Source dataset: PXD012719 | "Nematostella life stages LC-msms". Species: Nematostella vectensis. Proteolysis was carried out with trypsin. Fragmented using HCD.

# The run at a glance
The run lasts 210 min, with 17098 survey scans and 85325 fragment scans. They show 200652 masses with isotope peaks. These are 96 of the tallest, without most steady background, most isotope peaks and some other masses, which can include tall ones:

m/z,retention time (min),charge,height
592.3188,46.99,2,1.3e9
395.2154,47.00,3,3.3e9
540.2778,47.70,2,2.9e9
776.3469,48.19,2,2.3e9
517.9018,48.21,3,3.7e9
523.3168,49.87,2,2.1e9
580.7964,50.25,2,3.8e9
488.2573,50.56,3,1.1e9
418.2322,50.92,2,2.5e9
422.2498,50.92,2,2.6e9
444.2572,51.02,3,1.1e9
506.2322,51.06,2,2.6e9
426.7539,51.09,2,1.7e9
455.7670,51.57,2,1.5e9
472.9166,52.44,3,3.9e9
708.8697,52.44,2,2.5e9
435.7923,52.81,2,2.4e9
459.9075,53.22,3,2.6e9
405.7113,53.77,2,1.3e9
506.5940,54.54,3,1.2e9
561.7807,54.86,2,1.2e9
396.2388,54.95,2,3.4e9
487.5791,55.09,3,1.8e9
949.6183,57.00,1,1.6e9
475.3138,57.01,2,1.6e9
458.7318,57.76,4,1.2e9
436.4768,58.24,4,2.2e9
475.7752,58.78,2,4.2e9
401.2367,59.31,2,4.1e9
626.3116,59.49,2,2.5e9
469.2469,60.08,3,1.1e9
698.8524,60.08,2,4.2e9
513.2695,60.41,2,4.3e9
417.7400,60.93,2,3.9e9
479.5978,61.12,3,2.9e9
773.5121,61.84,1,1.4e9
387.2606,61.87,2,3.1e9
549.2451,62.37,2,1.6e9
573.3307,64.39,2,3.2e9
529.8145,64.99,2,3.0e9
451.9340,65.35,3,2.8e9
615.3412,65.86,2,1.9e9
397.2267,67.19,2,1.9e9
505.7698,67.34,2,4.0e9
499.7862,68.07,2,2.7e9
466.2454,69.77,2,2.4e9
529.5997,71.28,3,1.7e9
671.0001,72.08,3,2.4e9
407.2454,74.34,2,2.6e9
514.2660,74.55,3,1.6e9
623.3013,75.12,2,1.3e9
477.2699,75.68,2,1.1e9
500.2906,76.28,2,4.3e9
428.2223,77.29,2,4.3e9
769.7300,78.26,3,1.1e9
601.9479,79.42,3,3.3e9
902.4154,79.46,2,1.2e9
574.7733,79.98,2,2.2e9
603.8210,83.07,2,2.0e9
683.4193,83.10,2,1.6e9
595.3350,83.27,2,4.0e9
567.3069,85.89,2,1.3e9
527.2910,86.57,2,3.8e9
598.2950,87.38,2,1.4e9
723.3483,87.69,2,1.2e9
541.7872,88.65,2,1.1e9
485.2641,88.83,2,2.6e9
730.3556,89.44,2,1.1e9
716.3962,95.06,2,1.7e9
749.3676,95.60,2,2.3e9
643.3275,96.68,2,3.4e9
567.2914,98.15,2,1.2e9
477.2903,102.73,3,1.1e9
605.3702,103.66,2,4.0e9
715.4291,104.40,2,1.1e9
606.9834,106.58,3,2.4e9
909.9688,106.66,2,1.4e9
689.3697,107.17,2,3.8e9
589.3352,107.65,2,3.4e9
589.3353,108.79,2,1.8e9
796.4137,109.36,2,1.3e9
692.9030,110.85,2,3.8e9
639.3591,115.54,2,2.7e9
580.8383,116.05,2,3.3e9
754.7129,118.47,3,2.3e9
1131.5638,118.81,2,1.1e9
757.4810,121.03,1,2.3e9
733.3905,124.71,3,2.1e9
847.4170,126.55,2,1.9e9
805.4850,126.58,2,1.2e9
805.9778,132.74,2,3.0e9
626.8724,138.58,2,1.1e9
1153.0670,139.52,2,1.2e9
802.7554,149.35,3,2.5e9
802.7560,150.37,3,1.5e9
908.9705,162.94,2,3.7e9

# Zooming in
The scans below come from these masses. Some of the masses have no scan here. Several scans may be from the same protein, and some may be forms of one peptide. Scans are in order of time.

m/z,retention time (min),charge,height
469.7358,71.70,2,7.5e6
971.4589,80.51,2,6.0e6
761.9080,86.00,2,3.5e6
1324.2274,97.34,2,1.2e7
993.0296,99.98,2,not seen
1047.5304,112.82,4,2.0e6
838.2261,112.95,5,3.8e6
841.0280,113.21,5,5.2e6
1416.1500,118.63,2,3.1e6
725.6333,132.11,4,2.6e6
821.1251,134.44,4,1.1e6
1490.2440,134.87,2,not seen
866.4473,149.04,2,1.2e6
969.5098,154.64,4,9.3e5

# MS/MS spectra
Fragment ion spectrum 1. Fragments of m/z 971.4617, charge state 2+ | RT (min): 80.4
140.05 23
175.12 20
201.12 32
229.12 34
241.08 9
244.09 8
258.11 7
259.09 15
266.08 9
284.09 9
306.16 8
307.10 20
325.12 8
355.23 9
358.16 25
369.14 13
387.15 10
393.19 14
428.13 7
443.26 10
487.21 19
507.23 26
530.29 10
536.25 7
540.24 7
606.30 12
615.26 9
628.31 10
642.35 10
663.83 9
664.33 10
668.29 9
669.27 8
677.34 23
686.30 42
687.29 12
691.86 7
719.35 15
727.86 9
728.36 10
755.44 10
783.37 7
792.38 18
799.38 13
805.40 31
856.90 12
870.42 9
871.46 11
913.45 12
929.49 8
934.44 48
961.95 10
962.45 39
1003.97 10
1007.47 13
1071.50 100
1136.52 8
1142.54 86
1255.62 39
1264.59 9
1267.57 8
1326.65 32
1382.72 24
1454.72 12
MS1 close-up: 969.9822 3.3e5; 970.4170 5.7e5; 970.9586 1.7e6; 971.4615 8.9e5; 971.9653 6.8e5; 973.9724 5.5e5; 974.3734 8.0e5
Peak assignments:
175.12,y1
201.12,a2
229.12,b2
241.08,internal EE-H2O
258.11,internal EQ
259.09,internal EE
306.16,y2
358.16,b3
369.14,internal EEQ-H2O
387.15,internal EEQ
393.19,y3
487.21,b4
507.23,y4
536.25,y9++
606.30,y5
615.26,b5
628.31,y11++
663.83,y12++
664.33,y12++ 13C
668.29,b6-H2O
669.27,b6-NH3
677.34,y6
686.30,b6
719.35,y13-NH3++
727.86,y13++
728.36,y13++ 13C
783.37,y14-H2O++
792.38,y14++
799.38,b7
805.40,y7
856.90,y15++
870.42,b8
913.45,y16++
934.44,y8
961.95,precursor-H2O++
962.45,precursor-NH3++
1007.47,b9
1071.50,y9
1136.52,b10
1142.54,y10
1255.62,y11
1264.59,b11
1326.65,y12
1454.72,y13
Peptide matches:
1. DLEEQALAHEQAVNSMR at M+1	strong
Source protein: Myosin motor domain-containing protein (NEMVEDRAFT_v1g60683, A7RUF8)

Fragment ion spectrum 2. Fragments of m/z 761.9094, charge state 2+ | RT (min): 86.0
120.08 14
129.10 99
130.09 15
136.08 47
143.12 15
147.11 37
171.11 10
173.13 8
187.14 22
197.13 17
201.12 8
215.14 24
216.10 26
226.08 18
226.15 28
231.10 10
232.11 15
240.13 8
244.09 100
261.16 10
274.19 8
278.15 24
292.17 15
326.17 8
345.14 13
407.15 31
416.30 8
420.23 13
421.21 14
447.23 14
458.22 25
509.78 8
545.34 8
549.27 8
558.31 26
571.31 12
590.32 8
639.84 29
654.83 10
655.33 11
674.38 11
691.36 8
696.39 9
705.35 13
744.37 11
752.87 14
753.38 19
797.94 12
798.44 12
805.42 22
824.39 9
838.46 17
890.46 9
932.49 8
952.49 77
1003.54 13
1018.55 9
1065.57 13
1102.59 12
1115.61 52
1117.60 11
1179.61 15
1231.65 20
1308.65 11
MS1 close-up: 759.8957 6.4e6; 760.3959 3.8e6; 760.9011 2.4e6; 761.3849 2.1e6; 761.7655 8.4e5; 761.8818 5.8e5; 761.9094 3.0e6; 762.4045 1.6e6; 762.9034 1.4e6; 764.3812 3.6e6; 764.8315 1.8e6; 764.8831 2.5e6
Peak assignments: -
Peptide matches: unidentified

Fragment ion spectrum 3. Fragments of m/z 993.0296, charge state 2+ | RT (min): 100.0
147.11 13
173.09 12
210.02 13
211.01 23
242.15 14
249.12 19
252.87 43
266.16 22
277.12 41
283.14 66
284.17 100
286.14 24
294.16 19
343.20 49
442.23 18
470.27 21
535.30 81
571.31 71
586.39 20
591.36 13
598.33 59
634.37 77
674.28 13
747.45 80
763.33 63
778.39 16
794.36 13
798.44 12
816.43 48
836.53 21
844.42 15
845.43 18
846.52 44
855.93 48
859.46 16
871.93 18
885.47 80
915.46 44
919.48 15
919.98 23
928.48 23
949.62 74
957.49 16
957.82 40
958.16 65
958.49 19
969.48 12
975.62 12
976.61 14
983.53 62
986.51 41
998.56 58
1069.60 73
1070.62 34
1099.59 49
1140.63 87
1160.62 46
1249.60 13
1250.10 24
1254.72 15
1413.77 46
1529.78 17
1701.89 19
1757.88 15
Peak assignments: -
Peptide matches: none found

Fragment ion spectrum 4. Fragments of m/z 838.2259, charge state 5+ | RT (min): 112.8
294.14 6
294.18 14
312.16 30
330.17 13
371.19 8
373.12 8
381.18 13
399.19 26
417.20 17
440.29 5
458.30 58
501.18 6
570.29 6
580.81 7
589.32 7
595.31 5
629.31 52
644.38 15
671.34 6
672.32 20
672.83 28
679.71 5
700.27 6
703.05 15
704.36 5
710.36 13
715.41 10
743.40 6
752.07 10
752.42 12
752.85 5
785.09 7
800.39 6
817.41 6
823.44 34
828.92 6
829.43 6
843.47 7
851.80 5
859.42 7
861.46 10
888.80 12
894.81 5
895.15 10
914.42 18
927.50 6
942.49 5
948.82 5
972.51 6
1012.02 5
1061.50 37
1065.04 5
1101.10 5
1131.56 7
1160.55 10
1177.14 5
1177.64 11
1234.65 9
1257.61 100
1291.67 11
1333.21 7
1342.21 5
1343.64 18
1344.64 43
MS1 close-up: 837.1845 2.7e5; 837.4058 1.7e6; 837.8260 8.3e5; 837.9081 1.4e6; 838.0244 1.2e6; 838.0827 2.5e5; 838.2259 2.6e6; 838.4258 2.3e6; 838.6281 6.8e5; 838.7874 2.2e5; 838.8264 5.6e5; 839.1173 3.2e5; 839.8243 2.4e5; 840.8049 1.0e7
Peak assignments:
312.16,internal DLT-H2O
330.17,internal DLT
373.12,internal C[+57.0215]PD
440.29,y4-H2O
458.30,y4
501.18,internal PDC[+57.0215]Q
580.81,b11-NH3++
589.32,b11++
644.38,y5
672.32,y11++
672.83,y11++ 13C
700.27,internal PDC[+57.0215]QQA
703.05,b20+++
715.41,y6
752.07,b21+++
785.09,b22+++
823.44,b23+++
843.47,y7
861.46,b8-NH3
894.81,b25+++
895.15,b25+++ 13C
1131.56,y9
1177.14,b22++
1177.64,b11
1234.65,b23++
1333.21,b25-NH3++
1343.64,y11
1344.64,y11 13C
Peptide matches:
1. KPLGYVYGNGKPTAPIHLEAFVDLTC[+57.0215]PDC[+57.0215]QQAWPTIK at M+2	strong
Source protein: Thioredoxin-like fold domain-containing protein (NEMVEDRAFT_v1g237062, A7SA71)

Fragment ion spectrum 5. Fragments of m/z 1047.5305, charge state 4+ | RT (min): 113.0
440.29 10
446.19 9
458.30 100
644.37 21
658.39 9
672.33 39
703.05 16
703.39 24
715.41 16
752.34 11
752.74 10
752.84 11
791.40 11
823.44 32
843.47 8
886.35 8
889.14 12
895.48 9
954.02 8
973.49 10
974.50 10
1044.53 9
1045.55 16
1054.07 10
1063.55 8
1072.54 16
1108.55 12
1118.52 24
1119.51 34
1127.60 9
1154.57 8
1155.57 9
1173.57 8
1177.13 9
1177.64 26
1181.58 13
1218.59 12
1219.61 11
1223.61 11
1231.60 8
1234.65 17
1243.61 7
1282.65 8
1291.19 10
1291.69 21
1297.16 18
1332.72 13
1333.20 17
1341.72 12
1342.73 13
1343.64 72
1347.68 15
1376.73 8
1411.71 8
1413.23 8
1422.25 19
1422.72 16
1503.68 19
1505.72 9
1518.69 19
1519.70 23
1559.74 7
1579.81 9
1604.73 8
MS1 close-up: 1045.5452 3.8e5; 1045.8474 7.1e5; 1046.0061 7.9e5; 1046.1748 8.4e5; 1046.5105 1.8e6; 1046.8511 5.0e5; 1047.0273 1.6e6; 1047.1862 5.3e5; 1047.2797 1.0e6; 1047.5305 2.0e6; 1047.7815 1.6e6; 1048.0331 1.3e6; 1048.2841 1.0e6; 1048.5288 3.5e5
Peak assignments:
440.29,y4-H2O
458.30,y4
644.37,y5
658.39,b6
672.33,y11++
703.05,b20+++
703.39,b20+++ 13C
715.41,y6
752.34,y12++
752.84,y12++ 13C
823.44,b23+++
843.47,y7
954.02,b18++
974.50,b9-H2O
1045.55,b20-NH3++
1054.07,b20++
1127.60,b21++
1177.13,b22++
1177.64,b11
1234.65,b23++
1291.19,b24++
1291.69,b24++ 13C
1332.72,b25-H2O++
1333.20,b25-NH3++
1341.72,b25++
1343.64,y11
1413.23,b26-NH3++
1503.68,y12
1604.73,y13
Peptide matches:
1. KPLGYVYGNGKPTAPIHLEAFVDLTC[+57.0215]PDC[+57.0215]QQAWPTIK at M+2	strong
Source protein: Thioredoxin-like fold domain-containing protein (NEMVEDRAFT_v1g237062, A7SA71)

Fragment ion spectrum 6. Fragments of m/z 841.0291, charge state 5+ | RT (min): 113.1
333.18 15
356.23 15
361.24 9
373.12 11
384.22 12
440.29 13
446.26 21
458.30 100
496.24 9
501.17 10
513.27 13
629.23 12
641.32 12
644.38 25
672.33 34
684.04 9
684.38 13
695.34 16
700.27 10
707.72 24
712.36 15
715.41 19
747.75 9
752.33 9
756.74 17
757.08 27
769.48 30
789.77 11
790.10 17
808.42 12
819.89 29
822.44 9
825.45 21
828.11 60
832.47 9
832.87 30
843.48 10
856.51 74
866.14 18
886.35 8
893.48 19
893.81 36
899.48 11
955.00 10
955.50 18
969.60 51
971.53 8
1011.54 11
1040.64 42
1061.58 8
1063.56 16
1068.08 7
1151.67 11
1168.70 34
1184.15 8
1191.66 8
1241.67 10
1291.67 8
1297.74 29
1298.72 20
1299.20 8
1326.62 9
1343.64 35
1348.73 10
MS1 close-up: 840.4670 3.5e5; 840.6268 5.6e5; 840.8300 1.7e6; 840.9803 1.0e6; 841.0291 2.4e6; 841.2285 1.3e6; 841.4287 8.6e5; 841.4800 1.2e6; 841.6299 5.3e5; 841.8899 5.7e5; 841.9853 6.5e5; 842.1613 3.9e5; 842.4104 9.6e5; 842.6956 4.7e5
Peak assignments:
361.24,y3
373.12,internal C[+57.0215]PD
384.22,internal GKPT
440.29,y4-H2O
458.30,y4
501.17,internal PDC[+57.0215]Q
629.23,internal PDC[+57.0215]QQ
644.38,y5
672.33,y11++
700.27,internal PDC[+57.0215]QQA
715.41,y6
752.33,y12++
843.48,y7
971.53,y8
1299.20,b24++
1326.62,y11-NH3
1343.64,y11
Peptide matches:
1. KP[+15.9949]LGYVYGNGKPTAPIHLEAFVDLTC[+57.0215]PDC[+57.0215]QQAWPTIK	very weak
2. KPLGYVYGNGKP[+15.9949]TAPIHLEAFVDLTC[+57.0215]PDC[+57.0215]QQAWPTIK	very weak
3. KPLGYVYGNGKPTAP[+15.9949]IHLEAFVDLTC[+57.0215]PDC[+57.0215]QQAWPTIK	very weak
4. KPLGYVYGNGKPTAPIH[+15.9949]LEAFVDLTC[+57.0215]PDC[+57.0215]QQAWPTIK	very weak
Source protein: Thioredoxin-like fold domain-containing protein (NEMVEDRAFT_v1g237062, A7SA71), if the peptide is right

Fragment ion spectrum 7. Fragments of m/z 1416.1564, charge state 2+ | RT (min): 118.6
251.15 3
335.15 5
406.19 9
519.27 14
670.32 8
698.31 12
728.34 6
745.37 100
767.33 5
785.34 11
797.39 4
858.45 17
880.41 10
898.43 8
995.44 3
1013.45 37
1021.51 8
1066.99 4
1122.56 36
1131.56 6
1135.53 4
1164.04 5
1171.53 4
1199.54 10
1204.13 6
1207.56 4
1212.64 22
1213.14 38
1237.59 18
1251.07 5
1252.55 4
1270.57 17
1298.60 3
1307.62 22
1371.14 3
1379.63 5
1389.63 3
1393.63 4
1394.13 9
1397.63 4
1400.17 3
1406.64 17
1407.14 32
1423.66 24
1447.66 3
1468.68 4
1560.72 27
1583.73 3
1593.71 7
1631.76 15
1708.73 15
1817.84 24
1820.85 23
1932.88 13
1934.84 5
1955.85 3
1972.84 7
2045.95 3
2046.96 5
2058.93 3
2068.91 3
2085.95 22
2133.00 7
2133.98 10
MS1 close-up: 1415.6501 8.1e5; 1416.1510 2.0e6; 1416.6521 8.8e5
Peak assignments: -
Peptide matches: no peptide assigned

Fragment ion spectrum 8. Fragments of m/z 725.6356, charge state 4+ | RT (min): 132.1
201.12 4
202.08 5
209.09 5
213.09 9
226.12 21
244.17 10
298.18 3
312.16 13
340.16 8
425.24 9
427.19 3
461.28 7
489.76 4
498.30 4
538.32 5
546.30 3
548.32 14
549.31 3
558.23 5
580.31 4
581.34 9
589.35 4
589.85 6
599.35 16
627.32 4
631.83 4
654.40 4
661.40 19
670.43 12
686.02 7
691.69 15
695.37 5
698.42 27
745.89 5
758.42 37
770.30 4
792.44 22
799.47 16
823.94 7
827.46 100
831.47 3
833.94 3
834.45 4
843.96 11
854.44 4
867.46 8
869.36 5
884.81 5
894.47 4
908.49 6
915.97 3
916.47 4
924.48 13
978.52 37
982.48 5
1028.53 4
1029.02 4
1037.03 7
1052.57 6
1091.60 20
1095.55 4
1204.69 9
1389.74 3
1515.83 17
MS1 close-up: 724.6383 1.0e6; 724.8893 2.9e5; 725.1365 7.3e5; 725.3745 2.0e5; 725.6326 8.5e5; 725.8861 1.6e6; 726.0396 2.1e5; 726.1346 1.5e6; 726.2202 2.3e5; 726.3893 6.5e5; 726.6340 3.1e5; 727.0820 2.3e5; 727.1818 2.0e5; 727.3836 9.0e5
Peak assignments:
201.12,internal TV
202.08,internal NS
213.09,internal PD
226.12,internal PQ
312.16,internal PDV
340.16,internal PQN
425.24,internal PDVI
427.19,internal PQNS
461.28,y4
489.76,y8++
498.30,b4
538.32,internal PDVII
546.30,y9++
548.32,y5
558.23,internal PQNSM
581.34,b5-H2O
599.35,b5
627.32,b11++
661.40,y6
670.43,a6
691.69,y18+++
698.42,b6
758.42,y13++
792.44,y7
799.47,a7
823.94,y14++
827.46,b7
867.46,y15++
915.97,y16-NH3++
916.47,y16-NH3++ 13C
924.48,y16++
978.52,y8
1028.53,y18-NH3++
1037.03,y18++
1052.57,b9
1091.60,y9
1204.69,y10
1515.83,y13
Peptide matches:
1. LRDLTVEPQNSMPDVIIWMLSGTKR	very strong
Source protein: C2 domain-containing protein (NEMVEDRAFT_v1g50268, A7SHC0)

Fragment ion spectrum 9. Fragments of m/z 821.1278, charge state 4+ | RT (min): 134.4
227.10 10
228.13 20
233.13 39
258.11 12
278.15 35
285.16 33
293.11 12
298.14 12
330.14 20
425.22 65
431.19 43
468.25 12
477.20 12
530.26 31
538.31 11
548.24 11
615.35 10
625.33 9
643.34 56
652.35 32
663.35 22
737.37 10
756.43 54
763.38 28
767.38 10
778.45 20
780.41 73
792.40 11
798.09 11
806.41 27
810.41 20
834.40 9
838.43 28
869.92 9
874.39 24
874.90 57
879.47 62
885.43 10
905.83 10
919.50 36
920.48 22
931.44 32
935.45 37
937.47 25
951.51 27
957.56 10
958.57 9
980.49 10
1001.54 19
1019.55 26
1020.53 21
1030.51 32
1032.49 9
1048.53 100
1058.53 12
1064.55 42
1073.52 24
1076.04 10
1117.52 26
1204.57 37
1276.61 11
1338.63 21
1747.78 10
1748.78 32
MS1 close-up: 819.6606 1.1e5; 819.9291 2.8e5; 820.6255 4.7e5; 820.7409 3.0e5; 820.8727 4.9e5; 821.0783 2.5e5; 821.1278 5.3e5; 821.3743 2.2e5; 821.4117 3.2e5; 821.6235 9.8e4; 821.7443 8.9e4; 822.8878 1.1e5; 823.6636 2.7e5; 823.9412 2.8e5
Peak assignments:
227.10,internal EP
228.13,internal QV
278.15,y2
285.16,internal GQV
293.11,internal YE
425.22,y3
431.19,internal PAFD
477.20,internal EPYS
530.26,internal PAFDV
538.31,y4
548.24,internal PYSEA
615.35,a6
625.33,b6-H2O
643.34,b6
652.35,y5
756.43,b7
763.38,y6-NH3
780.41,y6
879.47,y7
919.50,b8
1020.53,a9
1048.53,b9
1064.55,y9
1338.63,y11
Peptide matches:
1. IPAFDVLYEPYSEAC[+57.0215]GENC[+57.0215]GQVQNIFMK at M+2	strong
Source protein: C2 domain-containing protein (NEMVEDRAFT_v1g50268, A7SHC0)

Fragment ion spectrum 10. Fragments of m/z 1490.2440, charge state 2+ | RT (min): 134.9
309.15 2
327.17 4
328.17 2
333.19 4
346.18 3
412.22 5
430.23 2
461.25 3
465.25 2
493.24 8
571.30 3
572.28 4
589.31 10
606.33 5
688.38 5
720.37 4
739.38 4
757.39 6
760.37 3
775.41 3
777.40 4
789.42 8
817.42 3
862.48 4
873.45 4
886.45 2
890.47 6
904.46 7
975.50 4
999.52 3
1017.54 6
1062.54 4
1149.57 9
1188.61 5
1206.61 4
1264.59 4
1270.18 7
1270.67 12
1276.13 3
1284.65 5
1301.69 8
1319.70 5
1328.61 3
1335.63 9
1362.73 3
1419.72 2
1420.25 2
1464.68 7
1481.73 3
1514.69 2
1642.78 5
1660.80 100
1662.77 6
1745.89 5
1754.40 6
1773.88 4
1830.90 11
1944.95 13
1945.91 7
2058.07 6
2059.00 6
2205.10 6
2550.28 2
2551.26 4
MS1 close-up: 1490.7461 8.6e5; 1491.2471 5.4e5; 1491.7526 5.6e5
Peak assignments:
327.17,internal AGTP
328.17,internal PTF-H2O
333.19,y2
346.18,internal PTF
412.22,b5-H2O
430.23,b5
461.25,y3
493.24,internal PTFF
571.30,y4-H2O
572.28,y4-NH3
589.31,y4
606.33,internal PTFFI
688.38,y5
720.37,internal PTFFIN
757.39,b8-H2O
775.41,b8
789.42,y6
904.46,b9-H2O
975.50,y7
1017.54,b10-H2O
1062.54,y8
1188.61,b12-H2O
1206.61,b12
1264.59,y10
1301.69,b13-H2O
1319.70,b13
1335.63,y11
1464.68,y12
1481.73,precursor-NH3++
1642.78,y14-H2O
1660.80,y14
1773.88,y15
1944.95,y17
2205.10,y19
2550.28,y22
Peptide matches:
1. TVAGTPTFFINGIPVEADSSWTVQQWK	very strong
Source protein: Thioredoxin-like fold domain-containing protein (NEMVEDRAFT_v1g237062, A7SA71)

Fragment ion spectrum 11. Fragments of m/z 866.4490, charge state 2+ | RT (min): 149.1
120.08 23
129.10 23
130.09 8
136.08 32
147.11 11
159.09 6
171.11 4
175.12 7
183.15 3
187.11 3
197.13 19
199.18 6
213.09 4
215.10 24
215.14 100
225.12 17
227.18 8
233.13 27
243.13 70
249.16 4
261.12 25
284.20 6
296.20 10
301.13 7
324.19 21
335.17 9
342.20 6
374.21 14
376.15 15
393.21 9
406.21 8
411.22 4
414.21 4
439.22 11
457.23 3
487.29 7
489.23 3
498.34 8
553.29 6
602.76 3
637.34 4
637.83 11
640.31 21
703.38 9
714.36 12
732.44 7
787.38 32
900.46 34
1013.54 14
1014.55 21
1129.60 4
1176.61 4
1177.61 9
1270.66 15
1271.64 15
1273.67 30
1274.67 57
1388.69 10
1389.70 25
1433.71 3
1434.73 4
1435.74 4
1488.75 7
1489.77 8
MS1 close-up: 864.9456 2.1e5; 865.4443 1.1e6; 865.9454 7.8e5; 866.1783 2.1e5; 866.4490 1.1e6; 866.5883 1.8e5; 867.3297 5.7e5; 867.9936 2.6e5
Peak assignments:
120.08,Imm-F
129.10,y1-H2O
130.09,y1-NH3
136.08,Imm-Y
147.11,y1
187.11,internal VD-CO
199.18,internal LL-CO
213.09,internal DP
215.10,internal VD
215.14,a2
225.12,b2-H2O
227.18,internal LL
243.13,b2
261.12,y2-NH3
324.19,b3-H2O
335.17,y3
342.20,b3
374.21,internal PYL
376.15,internal DPY
406.21,y4
439.22,b4-H2O
457.23,b4
487.29,internal PYLL
489.23,internal DPYL
637.34,y11++
637.83,y11++ 13C
640.31,y6
787.38,y7
900.46,y8
1013.54,y9
1014.55,y9 13C
1176.61,y10
1177.61,b10
1273.67,y11
1274.67,y11 13C
1388.69,y12
1389.70,y12 13C
1434.73,b13-H2O
1435.74,b13-H2O 13C
Peptide matches:
1. ELVDPYLLFSFAGMK at M+2	very strong
Source protein: C2 domain-containing protein (NEMVEDRAFT_v1g50268, A7SHC0)

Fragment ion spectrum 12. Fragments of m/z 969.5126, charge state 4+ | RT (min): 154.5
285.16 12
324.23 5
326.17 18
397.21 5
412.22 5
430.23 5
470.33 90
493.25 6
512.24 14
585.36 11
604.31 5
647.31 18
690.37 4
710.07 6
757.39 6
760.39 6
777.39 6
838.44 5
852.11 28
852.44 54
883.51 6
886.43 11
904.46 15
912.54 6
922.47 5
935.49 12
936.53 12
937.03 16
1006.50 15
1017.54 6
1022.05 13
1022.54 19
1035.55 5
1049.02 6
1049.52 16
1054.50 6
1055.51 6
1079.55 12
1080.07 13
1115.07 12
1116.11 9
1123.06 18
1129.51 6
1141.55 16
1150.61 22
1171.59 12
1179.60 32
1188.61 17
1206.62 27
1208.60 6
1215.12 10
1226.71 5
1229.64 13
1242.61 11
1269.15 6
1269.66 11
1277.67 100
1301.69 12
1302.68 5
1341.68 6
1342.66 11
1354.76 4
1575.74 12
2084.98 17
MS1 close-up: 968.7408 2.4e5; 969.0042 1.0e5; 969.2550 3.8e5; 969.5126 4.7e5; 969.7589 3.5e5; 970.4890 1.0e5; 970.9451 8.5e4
Peak assignments:
285.16,internal ING
324.23,internal PLL
326.17,internal PVE
397.21,internal PVEA
412.22,b5-H2O
430.23,b5
470.33,y4
493.25,internal PTFF
512.24,internal PVEAD
585.36,y5
757.39,b8-H2O
852.11,y22+++
852.44,y22+++ 13C
904.46,b9-H2O
912.54,y8
922.47,b9
1017.54,b10-H2O
1022.05,y17++
1035.55,b10
1079.55,y18++
1115.07,y19++
1179.60,y20++
1188.61,b12-H2O
1206.62,b12
1226.71,y10
1269.15,y22-NH3++
1269.66,y22-NH3++ 13C
1277.67,y22++
1301.69,b13-H2O
1302.68,b13-NH3
1354.76,y11
Peptide matches:
1. TVAGTPTFFINGIPVEADSSWTVQQWKDVIDPLLK at M+2	strong
Source protein: Thioredoxin-like fold domain-containing protein (NEMVEDRAFT_v1g237062, A7SA71)

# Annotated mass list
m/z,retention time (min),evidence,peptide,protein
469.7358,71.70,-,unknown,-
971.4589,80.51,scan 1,DLEEQALAHEQAVNSMR at M+1,Myosin motor domain-containing protein (A7RUF8)
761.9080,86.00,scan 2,unknown,-
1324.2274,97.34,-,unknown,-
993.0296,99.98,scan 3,unknown,-
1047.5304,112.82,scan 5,KPLGYVYGNGKPTAPIHLEAFVDLTC[+57.0215]PDC[+57.0215]QQAWPTIK at M+2,Thioredoxin-like fold domain-containing protein (A7SA71)
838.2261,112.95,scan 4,KPLGYVYGNGKPTAPIHLEAFVDLTC[+57.0215]PDC[+57.0215]QQAWPTIK at M+2,Thioredoxin-like fold domain-containing protein (A7SA71)
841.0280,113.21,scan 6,KP[+15.9949]LGYVYGNGKPTAPIHLEAFVDLTC[+57.0215]PDC[+57.0215]QQAWPTIK (only a guess),"Thioredoxin-like fold domain-containing protein (A7SA71), if the peptide is right"
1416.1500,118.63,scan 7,unknown,-
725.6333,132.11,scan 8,LRDLTVEPQNSMPDVIIWMLSGTKR,C2 domain-containing protein (A7SHC0)
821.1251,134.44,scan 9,IPAFDVLYEPYSEAC[+57.0215]GENC[+57.0215]GQVQNIFMK at M+2,C2 domain-containing protein (A7SHC0)
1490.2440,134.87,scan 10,TVAGTPTFFINGIPVEADSSWTVQQWK,Thioredoxin-like fold domain-containing protein (A7SA71)
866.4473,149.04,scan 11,ELVDPYLLFSFAGMK at M+2,C2 domain-containing protein (A7SHC0)
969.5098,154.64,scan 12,TVAGTPTFFINGIPVEADSSWTVQQWKDVIDPLLK at M+2,Thioredoxin-like fold domain-containing protein (A7SA71)

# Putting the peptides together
- Scans 4, 5, 10 and 12: 3 peptides of Thioredoxin-like fold domain-containing protein (NEMVEDRAFT_v1g237062, A7SA71). These scans cover residues 31-67 and 180-214 of its 214 residues. Scan 6 may belong here too.
- Scans 8, 9 and 11: 3 peptides of C2 domain-containing protein (NEMVEDRAFT_v1g50268, A7SHC0). These scans cover residues 210-224, 564-588 and 594-621 of its 1189 residues.